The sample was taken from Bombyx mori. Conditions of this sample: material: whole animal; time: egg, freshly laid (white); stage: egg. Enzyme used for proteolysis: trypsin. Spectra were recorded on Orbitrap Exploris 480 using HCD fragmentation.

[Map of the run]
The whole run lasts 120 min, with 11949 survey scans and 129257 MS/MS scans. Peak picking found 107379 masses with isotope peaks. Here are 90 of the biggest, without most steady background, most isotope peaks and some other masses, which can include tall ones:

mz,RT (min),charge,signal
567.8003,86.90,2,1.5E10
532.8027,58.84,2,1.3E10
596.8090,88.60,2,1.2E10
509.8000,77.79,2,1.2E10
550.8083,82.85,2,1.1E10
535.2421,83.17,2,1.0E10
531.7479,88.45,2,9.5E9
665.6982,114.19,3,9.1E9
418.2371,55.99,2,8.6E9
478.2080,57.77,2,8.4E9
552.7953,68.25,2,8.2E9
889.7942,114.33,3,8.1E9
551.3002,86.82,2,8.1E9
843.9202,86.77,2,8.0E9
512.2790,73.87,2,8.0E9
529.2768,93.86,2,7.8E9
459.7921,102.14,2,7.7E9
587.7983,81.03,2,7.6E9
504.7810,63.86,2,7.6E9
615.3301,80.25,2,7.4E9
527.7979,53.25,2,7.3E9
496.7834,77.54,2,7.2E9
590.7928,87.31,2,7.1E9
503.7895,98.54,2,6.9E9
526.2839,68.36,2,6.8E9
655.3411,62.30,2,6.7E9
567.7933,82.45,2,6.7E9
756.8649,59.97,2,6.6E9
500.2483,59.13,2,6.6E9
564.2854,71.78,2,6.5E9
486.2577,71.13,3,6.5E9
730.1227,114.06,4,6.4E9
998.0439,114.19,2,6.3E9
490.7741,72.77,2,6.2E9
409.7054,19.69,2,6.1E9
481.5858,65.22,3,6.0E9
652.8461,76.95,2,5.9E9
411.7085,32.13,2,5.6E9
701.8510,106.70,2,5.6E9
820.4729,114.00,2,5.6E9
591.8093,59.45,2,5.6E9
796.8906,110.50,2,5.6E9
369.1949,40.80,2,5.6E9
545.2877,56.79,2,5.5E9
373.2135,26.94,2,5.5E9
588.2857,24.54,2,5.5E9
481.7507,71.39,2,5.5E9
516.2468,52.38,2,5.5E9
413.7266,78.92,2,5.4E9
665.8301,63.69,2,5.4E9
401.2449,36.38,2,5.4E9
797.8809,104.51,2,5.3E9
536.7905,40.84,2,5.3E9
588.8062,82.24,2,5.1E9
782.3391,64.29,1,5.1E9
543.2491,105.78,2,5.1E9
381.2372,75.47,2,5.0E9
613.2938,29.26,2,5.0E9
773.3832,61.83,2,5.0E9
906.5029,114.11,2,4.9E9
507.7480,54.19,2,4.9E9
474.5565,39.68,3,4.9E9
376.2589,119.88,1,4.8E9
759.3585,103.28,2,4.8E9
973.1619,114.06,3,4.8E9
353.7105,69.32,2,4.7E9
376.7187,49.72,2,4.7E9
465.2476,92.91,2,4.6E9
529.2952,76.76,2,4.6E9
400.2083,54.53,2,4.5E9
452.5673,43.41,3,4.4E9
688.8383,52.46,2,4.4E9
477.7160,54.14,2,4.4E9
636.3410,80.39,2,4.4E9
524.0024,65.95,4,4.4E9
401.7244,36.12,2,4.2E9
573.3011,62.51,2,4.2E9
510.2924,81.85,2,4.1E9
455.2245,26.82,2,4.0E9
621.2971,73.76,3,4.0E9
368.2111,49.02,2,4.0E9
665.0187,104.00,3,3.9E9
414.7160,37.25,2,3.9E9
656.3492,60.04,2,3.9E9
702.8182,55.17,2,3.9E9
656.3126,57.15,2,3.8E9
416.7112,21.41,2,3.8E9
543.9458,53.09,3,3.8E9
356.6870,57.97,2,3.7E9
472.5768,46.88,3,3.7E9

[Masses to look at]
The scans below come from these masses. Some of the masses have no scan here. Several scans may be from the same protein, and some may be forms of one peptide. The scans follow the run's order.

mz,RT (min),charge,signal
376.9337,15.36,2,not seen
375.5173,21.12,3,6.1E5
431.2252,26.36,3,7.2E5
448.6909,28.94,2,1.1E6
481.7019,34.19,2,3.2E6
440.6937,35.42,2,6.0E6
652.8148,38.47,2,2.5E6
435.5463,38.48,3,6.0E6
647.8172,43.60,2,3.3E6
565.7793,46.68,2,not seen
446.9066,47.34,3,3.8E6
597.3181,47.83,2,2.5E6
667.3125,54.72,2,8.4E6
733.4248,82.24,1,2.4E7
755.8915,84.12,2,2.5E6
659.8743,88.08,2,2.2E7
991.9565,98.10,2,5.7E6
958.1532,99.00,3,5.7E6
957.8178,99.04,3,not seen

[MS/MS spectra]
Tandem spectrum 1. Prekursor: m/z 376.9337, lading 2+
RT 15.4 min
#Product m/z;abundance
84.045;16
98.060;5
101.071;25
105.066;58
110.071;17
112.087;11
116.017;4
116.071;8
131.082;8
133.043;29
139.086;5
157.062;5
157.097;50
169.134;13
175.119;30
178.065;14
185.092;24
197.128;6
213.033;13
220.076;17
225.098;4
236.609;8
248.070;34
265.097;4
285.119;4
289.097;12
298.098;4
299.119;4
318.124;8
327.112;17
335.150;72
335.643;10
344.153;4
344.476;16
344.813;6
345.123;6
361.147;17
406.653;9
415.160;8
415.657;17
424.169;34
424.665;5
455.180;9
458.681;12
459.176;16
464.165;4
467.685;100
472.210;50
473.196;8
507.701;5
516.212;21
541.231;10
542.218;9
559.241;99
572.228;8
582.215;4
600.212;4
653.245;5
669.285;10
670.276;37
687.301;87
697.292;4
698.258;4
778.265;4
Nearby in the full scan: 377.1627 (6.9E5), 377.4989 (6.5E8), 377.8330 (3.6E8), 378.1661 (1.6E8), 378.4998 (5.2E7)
Candidate: unassigned

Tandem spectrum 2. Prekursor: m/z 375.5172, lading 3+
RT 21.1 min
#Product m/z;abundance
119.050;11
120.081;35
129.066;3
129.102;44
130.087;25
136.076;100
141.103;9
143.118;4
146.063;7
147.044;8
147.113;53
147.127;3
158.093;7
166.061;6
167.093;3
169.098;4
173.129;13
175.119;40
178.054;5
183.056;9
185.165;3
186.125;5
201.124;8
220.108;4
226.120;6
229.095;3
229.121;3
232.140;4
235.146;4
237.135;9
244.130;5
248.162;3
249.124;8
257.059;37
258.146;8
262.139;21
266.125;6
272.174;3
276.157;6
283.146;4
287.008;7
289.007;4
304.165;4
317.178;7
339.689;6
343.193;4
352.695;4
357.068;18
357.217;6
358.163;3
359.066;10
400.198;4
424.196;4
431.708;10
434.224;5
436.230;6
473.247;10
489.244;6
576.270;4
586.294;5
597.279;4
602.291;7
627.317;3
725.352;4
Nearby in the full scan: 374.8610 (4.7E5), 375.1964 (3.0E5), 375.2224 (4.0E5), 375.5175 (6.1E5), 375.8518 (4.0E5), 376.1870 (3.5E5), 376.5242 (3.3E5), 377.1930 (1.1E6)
Candidate: YVHQYSAEK
Chance of being right: 0.90
Identified fragments: y1 (147.113), y2 (276.157), y4 (434.224), y6 (725.352), y7(2+) (431.708), b3 (400.198), y1-H2O (129.102), y1-NH3 (130.087), y2-H2O (258.146), a2 (235.146), imm. Y (136.076)

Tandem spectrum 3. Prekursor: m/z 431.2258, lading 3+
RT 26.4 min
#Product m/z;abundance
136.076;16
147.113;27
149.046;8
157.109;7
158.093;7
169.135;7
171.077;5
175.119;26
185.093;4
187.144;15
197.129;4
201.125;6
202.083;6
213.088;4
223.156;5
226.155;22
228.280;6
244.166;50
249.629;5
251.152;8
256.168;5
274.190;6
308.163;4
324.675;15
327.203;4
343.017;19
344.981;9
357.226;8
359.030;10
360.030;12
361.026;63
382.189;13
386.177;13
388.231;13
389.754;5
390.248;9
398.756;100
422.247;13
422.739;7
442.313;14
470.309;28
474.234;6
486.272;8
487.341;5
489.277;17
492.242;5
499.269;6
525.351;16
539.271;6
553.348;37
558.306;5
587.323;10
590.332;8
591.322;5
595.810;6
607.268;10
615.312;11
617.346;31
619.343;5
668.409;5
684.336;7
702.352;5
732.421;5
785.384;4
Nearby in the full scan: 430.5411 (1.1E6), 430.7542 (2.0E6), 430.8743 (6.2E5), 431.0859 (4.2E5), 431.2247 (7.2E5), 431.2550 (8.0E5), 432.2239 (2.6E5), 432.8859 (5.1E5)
Candidate: TLRDESTTNVR
Chance of being right: 0.99
Identified fragments: y1 (175.119), y2 (274.190), y3 (388.231), y4 (489.277), y5 (590.332), y9(2+) (539.271), y10(2+) (595.810), b4 (486.272), b5 (615.312), b5(2+) (308.163), b6 (702.352), y1-H2O (157.109), y1-NH3 (158.093), b2-H2O (197.129), b6-H2O (684.336), b7-H2O (785.384), a2 (187.144), a5 (587.323)

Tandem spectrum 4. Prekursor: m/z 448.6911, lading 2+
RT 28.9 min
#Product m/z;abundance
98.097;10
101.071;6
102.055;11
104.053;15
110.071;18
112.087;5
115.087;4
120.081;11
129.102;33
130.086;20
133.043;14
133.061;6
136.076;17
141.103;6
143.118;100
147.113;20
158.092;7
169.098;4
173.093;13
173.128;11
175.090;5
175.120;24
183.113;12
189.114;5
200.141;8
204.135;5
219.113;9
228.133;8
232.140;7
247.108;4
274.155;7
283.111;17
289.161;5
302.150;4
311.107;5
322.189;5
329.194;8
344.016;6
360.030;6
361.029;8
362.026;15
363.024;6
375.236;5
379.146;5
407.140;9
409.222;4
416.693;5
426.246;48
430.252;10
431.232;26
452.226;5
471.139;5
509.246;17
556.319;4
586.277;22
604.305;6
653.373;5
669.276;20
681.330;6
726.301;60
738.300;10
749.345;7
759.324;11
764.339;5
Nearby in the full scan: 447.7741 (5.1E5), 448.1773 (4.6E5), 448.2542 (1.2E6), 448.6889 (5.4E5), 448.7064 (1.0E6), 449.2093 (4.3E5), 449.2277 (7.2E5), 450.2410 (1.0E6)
Candidate: M[Oxidation]YC[Carbamidomethyl]PPGR
Chance of being right: 0.99
Identified fragments: y1 (175.120), y2 (232.140), y3 (329.194), y4 (426.246), y5 (586.277), y6 (749.345), b2 (311.107), b3 (471.139), y1-NH3 (158.092), y4-NH3 (409.222), b2-CH4SO (247.108), b3-CH4SO (407.140), a2 (283.111), p-CH4SO(2+) (416.693), imm. M (104.053), imm. R-NH3 (112.087), imm. C(cam) (133.043), imm. Y (136.076)

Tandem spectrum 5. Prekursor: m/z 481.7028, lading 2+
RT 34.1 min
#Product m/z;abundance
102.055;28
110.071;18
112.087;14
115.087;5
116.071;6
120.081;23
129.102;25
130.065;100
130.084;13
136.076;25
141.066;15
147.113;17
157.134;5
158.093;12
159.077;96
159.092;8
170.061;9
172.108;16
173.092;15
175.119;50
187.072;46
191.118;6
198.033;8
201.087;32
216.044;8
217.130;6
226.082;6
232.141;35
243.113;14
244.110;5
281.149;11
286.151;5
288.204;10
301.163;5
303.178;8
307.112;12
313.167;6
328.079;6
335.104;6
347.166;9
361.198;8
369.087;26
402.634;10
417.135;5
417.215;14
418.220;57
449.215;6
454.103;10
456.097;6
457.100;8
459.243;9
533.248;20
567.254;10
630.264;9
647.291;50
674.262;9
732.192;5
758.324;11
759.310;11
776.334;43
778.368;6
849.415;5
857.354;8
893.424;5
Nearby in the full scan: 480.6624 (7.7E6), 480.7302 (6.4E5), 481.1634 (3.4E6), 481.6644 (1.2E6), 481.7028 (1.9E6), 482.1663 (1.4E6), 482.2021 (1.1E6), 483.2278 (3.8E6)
Candidate: DAENDGWR
Chance of being right: 0.99
Identified fragments: y1 (175.119), y2 (361.198), y3 (418.220), y4 (533.248), y5 (647.291), y6 (776.334), b2 (187.072), y1-NH3 (158.093), y5-NH3 (630.264), y6-H2O (758.324), y6-NH3 (759.310), a2 (159.077), imm. E (102.055), imm. R-NH3 (112.087), imm. W (159.092)

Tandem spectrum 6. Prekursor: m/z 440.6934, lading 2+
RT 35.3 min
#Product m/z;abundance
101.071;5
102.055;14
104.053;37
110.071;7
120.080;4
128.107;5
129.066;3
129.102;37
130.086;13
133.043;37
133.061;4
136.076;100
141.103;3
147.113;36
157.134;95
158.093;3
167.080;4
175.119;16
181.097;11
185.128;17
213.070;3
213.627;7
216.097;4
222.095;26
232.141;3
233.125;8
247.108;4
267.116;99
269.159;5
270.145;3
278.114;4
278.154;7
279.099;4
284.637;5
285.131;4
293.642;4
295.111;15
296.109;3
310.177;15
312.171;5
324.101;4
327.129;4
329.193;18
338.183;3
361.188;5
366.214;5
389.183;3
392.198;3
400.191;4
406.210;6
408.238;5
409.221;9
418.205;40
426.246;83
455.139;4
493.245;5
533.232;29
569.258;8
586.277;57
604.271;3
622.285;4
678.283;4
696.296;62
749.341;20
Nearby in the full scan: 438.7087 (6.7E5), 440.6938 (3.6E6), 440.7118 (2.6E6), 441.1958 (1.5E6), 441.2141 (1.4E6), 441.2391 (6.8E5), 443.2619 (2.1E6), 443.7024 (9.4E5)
Relative to scan 4, the neutral mass is about 16.00 Da lighter. Shared peaks include scan 4's y1, y2, y3, y4, y5 and y6. Shifted by that mass: scan 4's b2 to 295.111, b3 to 455.139.
Candidate: MYC[Carbamidomethyl]PPGR
Chance of being right: 0.99
Identified fragments: y1 (175.119), y2 (232.141), y3 (329.193), y4 (426.246), y4(2+) (213.627), y5 (586.277), y5(2+) (293.642), y6 (749.341), b2 (295.111), b3 (455.139), y1-NH3 (158.093), y4-H2O (408.238), y4-NH3 (409.221), y5-NH3(2+) (285.131), a2 (267.116), internal YC[Carbamidomethyl]-CO (296.109), internal YC[Carbamidomethyl] (324.101), imm. M (104.053), imm. C(cam) (133.043), imm. Y (136.076)
Further peaks fit a co-eluting peptide: KYNYGAETNMK [z=3] - y1 (147.113), y2 (278.154), y3 (392.198), b3 (406.210), y4 (493.245), y5 (622.285)

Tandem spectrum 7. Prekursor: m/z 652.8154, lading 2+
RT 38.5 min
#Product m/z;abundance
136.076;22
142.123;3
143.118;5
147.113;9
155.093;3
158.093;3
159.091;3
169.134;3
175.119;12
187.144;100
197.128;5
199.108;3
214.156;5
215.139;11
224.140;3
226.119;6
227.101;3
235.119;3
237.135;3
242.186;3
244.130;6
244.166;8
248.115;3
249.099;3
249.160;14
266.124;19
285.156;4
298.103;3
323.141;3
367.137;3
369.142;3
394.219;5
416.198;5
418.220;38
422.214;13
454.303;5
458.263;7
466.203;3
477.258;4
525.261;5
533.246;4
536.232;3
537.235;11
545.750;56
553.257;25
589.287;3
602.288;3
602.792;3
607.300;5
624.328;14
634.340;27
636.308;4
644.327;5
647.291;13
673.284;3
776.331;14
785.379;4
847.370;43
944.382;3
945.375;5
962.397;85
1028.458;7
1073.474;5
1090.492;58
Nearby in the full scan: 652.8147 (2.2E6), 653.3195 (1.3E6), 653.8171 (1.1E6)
Relative to scan 5, this peptide measures about 342.23 Da heavier. Shared peaks include scan 5's y1, y3, y4, y5 and y6.
Candidate: TIKDAENDGWR
Chance of being right: 0.99
Identified fragments: y1 (175.119), y3 (418.220), y4 (533.246), y5 (647.291), y6 (776.331), y7 (847.370), y8 (962.397), y9 (1090.492), y9(2+) (545.750), y10(2+) (602.288), b2 (215.139), b4 (458.263), y1-NH3 (158.093), y8-H2O (944.382), y8-NH3 (945.375), y9-NH3 (1073.474), y9-NH3(2+) (537.235), b2-H2O (197.128), a2 (187.144), internal IK (242.186), internal KD (244.130), imm. W (159.091), y10(2+)+i (602.792)

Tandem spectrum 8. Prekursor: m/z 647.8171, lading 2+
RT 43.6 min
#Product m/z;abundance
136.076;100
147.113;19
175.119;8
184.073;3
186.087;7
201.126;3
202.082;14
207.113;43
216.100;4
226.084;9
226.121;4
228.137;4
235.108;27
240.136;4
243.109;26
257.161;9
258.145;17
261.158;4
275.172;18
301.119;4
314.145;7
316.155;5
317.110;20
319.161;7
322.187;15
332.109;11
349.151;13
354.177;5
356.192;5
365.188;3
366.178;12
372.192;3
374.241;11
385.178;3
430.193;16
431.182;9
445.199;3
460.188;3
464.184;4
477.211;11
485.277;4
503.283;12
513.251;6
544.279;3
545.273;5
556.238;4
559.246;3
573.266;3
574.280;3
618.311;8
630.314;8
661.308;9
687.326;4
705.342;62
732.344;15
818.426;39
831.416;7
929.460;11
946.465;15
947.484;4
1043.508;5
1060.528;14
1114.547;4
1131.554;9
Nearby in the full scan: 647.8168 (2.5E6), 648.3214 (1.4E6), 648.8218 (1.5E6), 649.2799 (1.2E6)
Candidate: YANQISDEVQK
Chance of being right: 0.99
Identified fragments: y1 (147.113), y2 (275.172), y3 (374.241), y4 (503.283), y5 (618.311), y6 (705.342), y7 (818.426), y9 (1060.528), b2 (235.108), b3 (349.151), b4 (477.211), y2-H2O (257.161), y2-NH3 (258.145), y4-H2O (485.277), y6-H2O (687.326), y8-NH3 (929.460), y9-NH3 (1043.508), y10-NH3 (1114.547), b4-NH3 (460.188), b5-NH3 (573.266), a2 (207.113), internal AN (186.087), internal IS (201.126), internal VQ (228.137), internal NQ (243.109), internal ANQ (314.145), internal SDE (332.109), internal NQI (356.192), imm. Y (136.076)

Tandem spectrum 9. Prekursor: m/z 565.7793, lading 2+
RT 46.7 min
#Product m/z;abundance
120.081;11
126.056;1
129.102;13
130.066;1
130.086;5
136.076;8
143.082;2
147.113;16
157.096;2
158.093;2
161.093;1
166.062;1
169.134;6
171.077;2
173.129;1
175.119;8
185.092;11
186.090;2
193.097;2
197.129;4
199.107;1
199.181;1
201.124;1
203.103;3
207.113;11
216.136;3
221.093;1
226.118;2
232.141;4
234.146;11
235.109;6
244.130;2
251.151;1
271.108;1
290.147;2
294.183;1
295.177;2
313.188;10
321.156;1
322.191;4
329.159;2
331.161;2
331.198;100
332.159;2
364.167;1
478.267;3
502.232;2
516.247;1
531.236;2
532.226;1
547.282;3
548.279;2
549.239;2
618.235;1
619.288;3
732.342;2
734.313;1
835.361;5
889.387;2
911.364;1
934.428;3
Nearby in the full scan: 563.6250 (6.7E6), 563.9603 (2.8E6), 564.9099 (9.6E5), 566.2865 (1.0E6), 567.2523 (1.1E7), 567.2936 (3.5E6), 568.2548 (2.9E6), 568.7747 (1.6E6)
Candidate: VPVTDSPMER
Chance of being right: 0.90
Identified fragments: y1 (175.119), y5 (619.288), y6 (734.313), y7 (835.361), y8 (934.428), y9(2+) (516.247), b2 (197.129), y1-NH3 (158.093), a2 (169.134)

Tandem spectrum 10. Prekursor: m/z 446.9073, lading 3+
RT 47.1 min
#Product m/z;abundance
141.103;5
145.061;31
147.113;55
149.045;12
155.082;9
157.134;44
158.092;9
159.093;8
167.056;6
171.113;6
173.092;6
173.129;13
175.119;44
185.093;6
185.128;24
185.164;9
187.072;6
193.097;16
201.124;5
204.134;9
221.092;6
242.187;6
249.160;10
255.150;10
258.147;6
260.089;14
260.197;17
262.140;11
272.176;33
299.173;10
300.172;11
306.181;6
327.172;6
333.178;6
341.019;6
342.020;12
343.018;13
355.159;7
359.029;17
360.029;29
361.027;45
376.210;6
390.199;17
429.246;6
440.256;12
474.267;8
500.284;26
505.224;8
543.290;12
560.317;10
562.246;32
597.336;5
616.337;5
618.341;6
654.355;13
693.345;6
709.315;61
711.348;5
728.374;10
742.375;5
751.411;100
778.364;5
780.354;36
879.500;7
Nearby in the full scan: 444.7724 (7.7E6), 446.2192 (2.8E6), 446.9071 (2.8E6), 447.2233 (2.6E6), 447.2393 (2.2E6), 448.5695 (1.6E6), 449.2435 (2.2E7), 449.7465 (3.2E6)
Candidate: SGDSIKPGPPLDR
Chance of being right: 0.99
Identified fragments: y1 (175.119), y4 (500.284), y5 (597.336), y5(2+) (299.173), y6 (654.355), y7 (751.411), y7(2+) (376.210), y8 (879.500), y8(2+) (440.256), b2 (145.061), b3 (260.089), b8 (742.375), y1-NH3 (158.092)

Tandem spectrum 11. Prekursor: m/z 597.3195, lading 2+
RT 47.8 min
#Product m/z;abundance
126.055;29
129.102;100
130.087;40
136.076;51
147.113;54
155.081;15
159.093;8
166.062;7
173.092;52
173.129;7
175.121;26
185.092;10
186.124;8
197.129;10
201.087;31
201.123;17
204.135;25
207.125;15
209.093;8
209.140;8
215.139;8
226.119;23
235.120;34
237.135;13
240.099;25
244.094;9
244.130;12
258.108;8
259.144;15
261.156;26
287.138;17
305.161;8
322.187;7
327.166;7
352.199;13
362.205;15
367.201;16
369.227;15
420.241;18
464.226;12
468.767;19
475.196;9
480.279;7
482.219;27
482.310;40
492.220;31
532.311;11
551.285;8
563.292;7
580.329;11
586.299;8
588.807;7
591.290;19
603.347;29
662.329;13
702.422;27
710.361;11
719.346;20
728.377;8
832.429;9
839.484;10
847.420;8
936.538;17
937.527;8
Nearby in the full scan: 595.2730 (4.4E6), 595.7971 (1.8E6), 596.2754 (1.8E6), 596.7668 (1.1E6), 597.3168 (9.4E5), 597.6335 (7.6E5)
Candidate: [Acetyl]-TNPHVAGLTNK
Chance of being right: 0.99
Identified fragments: y1 (147.113), y2 (261.156), y3 (362.205), y5 (532.311), y6 (603.347), y7 (702.422), y8 (839.484), y8(2+) (420.241), y9 (936.538), y9(2+) (468.767), b2 (258.108), b4 (492.220), b5 (591.290), b6 (662.329), b7 (719.346), b8 (832.429), y1-H2O (129.102), y1-NH3 (130.087), y2-NH3 (244.130), b2-H2O (240.099), b4-NH3 (475.196), b5-H2O(2+) (287.138), a3 (327.166), a4 (464.226), a5 (563.292), p-NH3(2+) (588.807)

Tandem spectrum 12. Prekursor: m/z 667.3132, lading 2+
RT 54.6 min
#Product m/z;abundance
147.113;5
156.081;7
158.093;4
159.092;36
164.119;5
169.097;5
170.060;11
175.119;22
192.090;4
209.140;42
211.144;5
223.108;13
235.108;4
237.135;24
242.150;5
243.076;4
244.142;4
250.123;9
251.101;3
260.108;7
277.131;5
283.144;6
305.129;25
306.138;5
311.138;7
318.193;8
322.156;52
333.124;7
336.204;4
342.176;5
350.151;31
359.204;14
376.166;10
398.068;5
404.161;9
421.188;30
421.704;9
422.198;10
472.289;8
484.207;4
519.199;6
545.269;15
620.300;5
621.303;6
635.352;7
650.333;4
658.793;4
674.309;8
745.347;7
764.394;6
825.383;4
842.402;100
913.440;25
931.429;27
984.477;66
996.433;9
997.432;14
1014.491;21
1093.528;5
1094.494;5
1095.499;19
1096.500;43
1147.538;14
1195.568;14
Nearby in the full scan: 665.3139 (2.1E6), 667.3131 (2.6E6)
Candidate: WYAAPAEGEPSR
Chance of being right: 0.99
Identified fragments: y1 (175.119), y3 (359.204), y5 (545.269), y6 (674.309), y7 (745.347), y8 (842.402), y8(2+) (421.704), y9 (913.440), y10 (984.477), y11 (1147.538), b2 (350.151), b3 (421.188), y1-NH3 (158.093), y2-H2O (244.142), y3-NH3 (342.176), y8-NH3 (825.383), a2 (322.156), internal AP (169.097), internal YA (235.108), internal PAEGE (484.207), imm. W (159.092)

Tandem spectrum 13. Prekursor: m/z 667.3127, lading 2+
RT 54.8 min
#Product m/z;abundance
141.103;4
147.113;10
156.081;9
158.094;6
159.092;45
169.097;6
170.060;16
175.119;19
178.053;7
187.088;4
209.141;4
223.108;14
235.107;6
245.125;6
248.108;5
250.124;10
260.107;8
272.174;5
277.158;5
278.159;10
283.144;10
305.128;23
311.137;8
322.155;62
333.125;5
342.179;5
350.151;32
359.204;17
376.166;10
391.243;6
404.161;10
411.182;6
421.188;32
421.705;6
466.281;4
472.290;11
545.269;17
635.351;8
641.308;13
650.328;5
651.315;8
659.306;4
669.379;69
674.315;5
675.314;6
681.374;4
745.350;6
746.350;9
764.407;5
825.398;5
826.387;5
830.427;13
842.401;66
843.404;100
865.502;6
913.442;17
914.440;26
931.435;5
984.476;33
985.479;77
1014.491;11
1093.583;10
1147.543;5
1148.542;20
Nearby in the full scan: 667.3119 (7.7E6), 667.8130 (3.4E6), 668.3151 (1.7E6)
The same precursor as scan 12 and at about the same time. The peaks in common include scan 12's y5, y6, y7, y8, y8(2+), y9, y10 and y11.
Candidate: WYAAPAEGEPSR
Chance of being right: 0.99
Identified fragments: y1 (175.119), y3 (359.204), y5 (545.269), y6 (674.315), y7 (745.350), y8 (842.401), y8(2+) (421.705), y9 (913.442), y10 (984.476), y11 (1147.543), b2 (350.151), b3 (421.188), y1-NH3 (158.094), y2-NH3 (245.125), y3-NH3 (342.179), a2 (322.155), imm. W (159.092)

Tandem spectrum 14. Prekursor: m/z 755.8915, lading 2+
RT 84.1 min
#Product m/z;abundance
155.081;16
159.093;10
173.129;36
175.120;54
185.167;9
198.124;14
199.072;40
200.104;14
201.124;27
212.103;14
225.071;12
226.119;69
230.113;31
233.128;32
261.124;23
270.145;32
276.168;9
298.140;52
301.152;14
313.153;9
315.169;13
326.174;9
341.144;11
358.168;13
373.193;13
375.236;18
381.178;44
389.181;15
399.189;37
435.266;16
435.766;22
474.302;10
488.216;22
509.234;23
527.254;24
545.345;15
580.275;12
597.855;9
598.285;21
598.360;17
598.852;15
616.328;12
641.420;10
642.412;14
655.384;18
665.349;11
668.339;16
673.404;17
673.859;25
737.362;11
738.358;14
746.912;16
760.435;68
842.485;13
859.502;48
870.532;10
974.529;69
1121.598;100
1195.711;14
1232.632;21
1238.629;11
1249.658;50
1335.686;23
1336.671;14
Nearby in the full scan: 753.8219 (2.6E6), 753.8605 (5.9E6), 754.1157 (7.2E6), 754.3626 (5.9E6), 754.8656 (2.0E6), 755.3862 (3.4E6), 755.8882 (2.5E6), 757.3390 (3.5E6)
Candidate: YPQFDVSQAVVTR via the M+1 peak
Chance of being right: 0.99
Identified fragments: y1 (175.120), y2 (276.168), y3 (375.236), y4 (474.302), y5 (545.345), y6 (673.404), y7 (760.435), y8 (859.502), y9 (974.529), y10 (1121.598), y11 (1249.658), y12(2+) (673.859), b2 (261.124), b3 (389.181), y6-H2O (655.384), y8-NH3 (842.485), y11-NH3 (1232.632), y11-H2O(2+) (616.328), y12-NH3(2+) (665.349), a2 (233.128), internal VT-CO (173.129), internal PQ-CO (198.124), internal QA (200.104), internal VT (201.124), internal PQ (226.119), internal VSQ (315.169), internal PQFD (488.216)

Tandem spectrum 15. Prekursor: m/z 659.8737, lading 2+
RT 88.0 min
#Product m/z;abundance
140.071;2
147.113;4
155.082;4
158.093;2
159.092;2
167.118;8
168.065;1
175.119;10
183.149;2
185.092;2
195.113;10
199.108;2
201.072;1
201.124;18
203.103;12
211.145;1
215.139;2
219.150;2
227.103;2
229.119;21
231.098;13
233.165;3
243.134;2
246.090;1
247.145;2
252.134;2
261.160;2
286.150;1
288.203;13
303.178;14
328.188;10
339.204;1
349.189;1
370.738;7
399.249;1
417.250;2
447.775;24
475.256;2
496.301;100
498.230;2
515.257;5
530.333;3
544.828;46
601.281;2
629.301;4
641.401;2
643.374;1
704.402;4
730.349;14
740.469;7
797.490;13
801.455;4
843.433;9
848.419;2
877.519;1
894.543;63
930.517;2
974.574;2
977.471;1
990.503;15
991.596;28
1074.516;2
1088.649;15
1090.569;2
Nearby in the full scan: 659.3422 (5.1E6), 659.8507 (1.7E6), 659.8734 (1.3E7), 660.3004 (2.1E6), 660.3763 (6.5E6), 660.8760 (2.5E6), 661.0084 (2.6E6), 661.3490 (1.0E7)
Candidate: TEPPPGPILELR
Chance of being right: 0.99
Identified fragments: y1 (175.119), y2 (288.203), y3 (417.250), y4 (530.333), y6 (740.469), y6(2+) (370.738), y7 (797.490), y7(2+) (399.249), y8 (894.543), y8(2+) (447.775), y9 (991.596), y9(2+) (496.301), y10 (1088.649), y10(2+) (544.828), b2 (231.098), y1-NH3 (158.093), y8-NH3 (877.519), y9-NH3 (974.574), a2 (203.103), internal PG (155.082), internal PP-CO (167.118), internal PI-CO (183.149), internal PP (195.113), internal EP-CO (199.108), internal PI (211.145), internal LE-CO (215.139), internal EP (227.103), internal LE (243.134), internal PPG (252.134), internal PPPG (349.189)
Further peaks fit a co-eluting peptide: DLVFITNPDQR [z=2] - b2 (229.119), y2 (303.178), b3 (328.188), b4 (475.256), y4 (515.257), y5 (629.301), y6 (730.349), y7 (843.433), y8 (990.503)

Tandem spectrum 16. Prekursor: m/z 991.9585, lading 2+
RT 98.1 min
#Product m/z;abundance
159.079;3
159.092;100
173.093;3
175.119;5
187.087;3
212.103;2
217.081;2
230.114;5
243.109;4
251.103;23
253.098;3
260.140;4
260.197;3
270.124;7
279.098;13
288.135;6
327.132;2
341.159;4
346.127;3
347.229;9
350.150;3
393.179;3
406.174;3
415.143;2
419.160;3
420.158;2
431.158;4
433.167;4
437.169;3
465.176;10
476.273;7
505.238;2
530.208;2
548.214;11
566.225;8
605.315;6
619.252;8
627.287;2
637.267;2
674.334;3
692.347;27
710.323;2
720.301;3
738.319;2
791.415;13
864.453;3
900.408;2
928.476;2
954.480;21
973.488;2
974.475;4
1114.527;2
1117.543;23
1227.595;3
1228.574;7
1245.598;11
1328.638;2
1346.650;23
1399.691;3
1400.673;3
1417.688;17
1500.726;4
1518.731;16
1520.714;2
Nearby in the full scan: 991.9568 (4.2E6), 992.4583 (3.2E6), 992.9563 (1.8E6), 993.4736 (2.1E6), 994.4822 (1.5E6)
Candidate: DYWTATQYYVSEESLK
Chance of being right: 0.99
Identified fragments: y2 (260.197), y3 (347.229), y4 (476.273), y5 (605.315), y6 (692.347), y7 (791.415), y8 (954.480), y9 (1117.543), y10 (1245.598), y11 (1346.650), y12 (1417.688), y13 (1518.731), b2 (279.098), b3 (465.176), b4 (566.225), b5 (637.267), y6-H2O (674.334), y10-H2O (1227.595), y10-NH3 (1228.574), y11-H2O (1328.638), y12-NH3 (1400.673), y13-H2O (1500.726), b4-H2O (548.214), b5-H2O (619.252), b6-H2O (720.301), a2 (251.103), internal TA (173.093), internal TQ-H2O (212.103), internal SE (217.081), internal TQ (230.114), internal WT-CO (260.140), internal WT-H2O (270.124), internal WT (288.135), internal YY (327.132), internal SEE (346.127), internal YW (350.150), internal TQY (393.179), imm. W (159.092)

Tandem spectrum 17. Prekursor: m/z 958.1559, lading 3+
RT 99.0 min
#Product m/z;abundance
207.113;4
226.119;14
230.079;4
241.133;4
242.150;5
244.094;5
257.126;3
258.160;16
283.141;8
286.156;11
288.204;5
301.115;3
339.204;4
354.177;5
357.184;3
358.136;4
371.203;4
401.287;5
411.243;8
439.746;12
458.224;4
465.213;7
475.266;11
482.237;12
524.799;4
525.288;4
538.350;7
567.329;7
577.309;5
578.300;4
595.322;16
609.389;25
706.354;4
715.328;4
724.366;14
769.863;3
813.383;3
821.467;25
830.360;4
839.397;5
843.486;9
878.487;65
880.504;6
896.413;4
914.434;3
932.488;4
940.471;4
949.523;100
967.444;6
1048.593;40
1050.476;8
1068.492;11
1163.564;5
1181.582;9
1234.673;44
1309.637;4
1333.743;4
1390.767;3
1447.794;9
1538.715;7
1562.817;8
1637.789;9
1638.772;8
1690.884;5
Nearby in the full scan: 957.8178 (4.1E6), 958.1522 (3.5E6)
Candidate: AGAGPQIEN[Deamidated]GATLQDGGVWVAGPDAHLLR via the M+1 peak
Chance of being right: 0.90
Identified fragments: y2 (288.204), y3 (401.287), y4 (538.350), y5 (609.389), y7 (821.467), y7(2+) (411.243), y8 (878.487), y8(2+) (439.746), y9 (949.523), y9(2+) (475.266), y10 (1048.593), y10(2+) (524.799), y11 (1234.673), y12 (1333.743), y13 (1390.767), y14 (1447.794), y15 (1562.817), y16 (1690.884), b4 (257.126), b5 (354.177), b6 (482.237), b7 (595.322), b8 (724.366), b9 (839.397), b10 (896.413), b11 (967.444), b12 (1068.492), b13 (1181.582), b14 (1309.637), b17 (1538.715), b18 (1637.789), y9-NH3 (932.488), b6-NH3 (465.213), b7-H2O (577.309), b7-NH3 (578.300), b8-H2O (706.354), b12-H2O (1050.476), b13-H2O (1163.564), a7 (567.329), internal PQ (226.119), internal DGG (230.079), internal QI (242.150), internal QD (244.094), internal VW-CO (258.160), internal GPQ (283.141), internal VW (286.156), internal QDG (301.115), internal PQI (339.204), internal QDGG (358.136), internal TLQD (458.224)

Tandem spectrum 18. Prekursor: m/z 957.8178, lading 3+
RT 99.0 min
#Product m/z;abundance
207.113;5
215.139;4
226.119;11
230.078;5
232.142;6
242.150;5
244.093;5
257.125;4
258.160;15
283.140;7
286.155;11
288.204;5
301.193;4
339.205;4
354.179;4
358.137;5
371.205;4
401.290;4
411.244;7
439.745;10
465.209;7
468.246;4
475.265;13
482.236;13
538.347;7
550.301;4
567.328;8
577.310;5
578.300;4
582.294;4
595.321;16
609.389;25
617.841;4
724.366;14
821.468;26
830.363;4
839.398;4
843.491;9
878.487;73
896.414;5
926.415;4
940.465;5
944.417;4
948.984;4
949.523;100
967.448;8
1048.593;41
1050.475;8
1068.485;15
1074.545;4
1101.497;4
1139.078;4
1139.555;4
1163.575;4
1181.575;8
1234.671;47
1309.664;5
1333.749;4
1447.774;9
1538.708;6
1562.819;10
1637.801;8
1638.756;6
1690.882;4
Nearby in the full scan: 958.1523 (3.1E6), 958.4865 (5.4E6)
Candidate: AGAGPQIEN[Deamidated]GATLQDGGVWVAGPDAHLLR
Chance of being right: 0.98
Identified fragments: y2 (288.204), y3 (401.290), y4 (538.347), y5 (609.389), y7 (821.468), y8 (878.487), y8(2+) (439.745), y9 (949.523), y9(2+) (475.265), y10 (1048.593), y11 (1234.671), y11(2+) (617.841), y12 (1333.749), y14 (1447.774), y15 (1562.819), y16 (1690.882), y21(2+) (1074.545), y22(2+) (1139.078), b4 (257.125), b5 (354.179), b6 (482.236), b7 (595.321), b8 (724.366), b9 (839.398), b10 (896.414), b11 (967.448), b12 (1068.485), b13 (1181.575), b14 (1309.664), b17 (1538.708), b18 (1637.801), b6-NH3 (465.209), b7-H2O (577.310), b7-NH3 (578.300), b12-H2O (1050.475), b13-H2O (1163.575), a7 (567.328), internal TL (215.139), internal PQ (226.119), internal DGG (230.078), internal QI (242.150), internal QD (244.093), internal VW-CO (258.160), internal GPQ (283.140), internal VW (286.155), internal PQI (339.205), internal QDGG (358.137), internal PQIE (468.246)

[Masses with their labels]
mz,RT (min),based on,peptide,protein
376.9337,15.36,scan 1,not assigned,-
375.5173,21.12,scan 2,YVHQYSAEK,Eukaryotic translation initiation factor 2A (A0A8R2AJV1)
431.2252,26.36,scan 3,TLRDESTTNVR,Eukaryotic translation initiation factor 2A (A0A8R2AJV1)
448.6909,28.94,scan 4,M[Oxidation]YC[Carbamidomethyl]PPGR,Uncharacterized protein (A0A8R2M9B7)
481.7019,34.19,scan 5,DAENDGWR,Uncharacterized protein (A0A8R2M9B7)
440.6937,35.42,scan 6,MYC[Carbamidomethyl]PPGR,Uncharacterized protein (A0A8R2M9B7)
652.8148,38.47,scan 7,TIKDAENDGWR,Uncharacterized protein (A0A8R2M9B7)
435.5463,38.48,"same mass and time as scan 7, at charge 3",TIKDAENDGWR,Uncharacterized protein (A0A8R2M9B7)
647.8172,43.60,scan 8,YANQISDEVQK,Uncharacterized protein (A0A8R2M9B7)
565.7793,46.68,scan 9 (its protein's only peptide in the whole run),VPVTDSPMER,Uncharacterized protein (A0A8R2GCS4) (rests on one peptide)
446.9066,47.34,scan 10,SGDSIKPGPPLDR,Uncharacterized protein (A0A8R2M9B7)
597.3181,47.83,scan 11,[Acetyl]-TNPHVAGLTNK,Eukaryotic translation initiation factor 2A (A0A8R2AJV1)
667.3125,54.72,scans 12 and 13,WYAAPAEGEPSR,Uncharacterized protein (A0A8R2M9B7)
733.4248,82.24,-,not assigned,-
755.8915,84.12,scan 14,YPQFDVSQAVVTR via the M+1 peak,Eukaryotic translation initiation factor 2A (A0A8R2AJV1)
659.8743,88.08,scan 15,TEPPPGPILELR,Uncharacterized protein (A0A8R2M9B7)
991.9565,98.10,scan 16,DYWTATQYYVSEESLK,Uncharacterized protein (A0A8R2M9B7)
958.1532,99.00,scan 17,AGAGPQIEN[Deamidated]GATLQDGGVWVAGPDAHLLR via the M+1 peak,Uncharacterized protein (A0A8R2M9B7)
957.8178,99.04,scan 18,AGAGPQIEN[Deamidated]GATLQDGGVWVAGPDAHLLR,Uncharacterized protein (A0A8R2M9B7)

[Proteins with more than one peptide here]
- Scans 2, 3, 11 and 14: 4 peptides of Eukaryotic translation initiation factor 2A (A0A8R2AJV1). These scans cover residues 2-12, 27-37, 157-165 and 200-212 of its 574 residues.
- Scans 4, 5, 6, 7, 8, 10, 12, 13, 15, 16, 17 and 18: 9 peptides of Uncharacterized protein (A0A8R2M9B7). These scans cover residues 55-65, 67-85, 123-179, 300-312 and 320-330 of its 334 residues.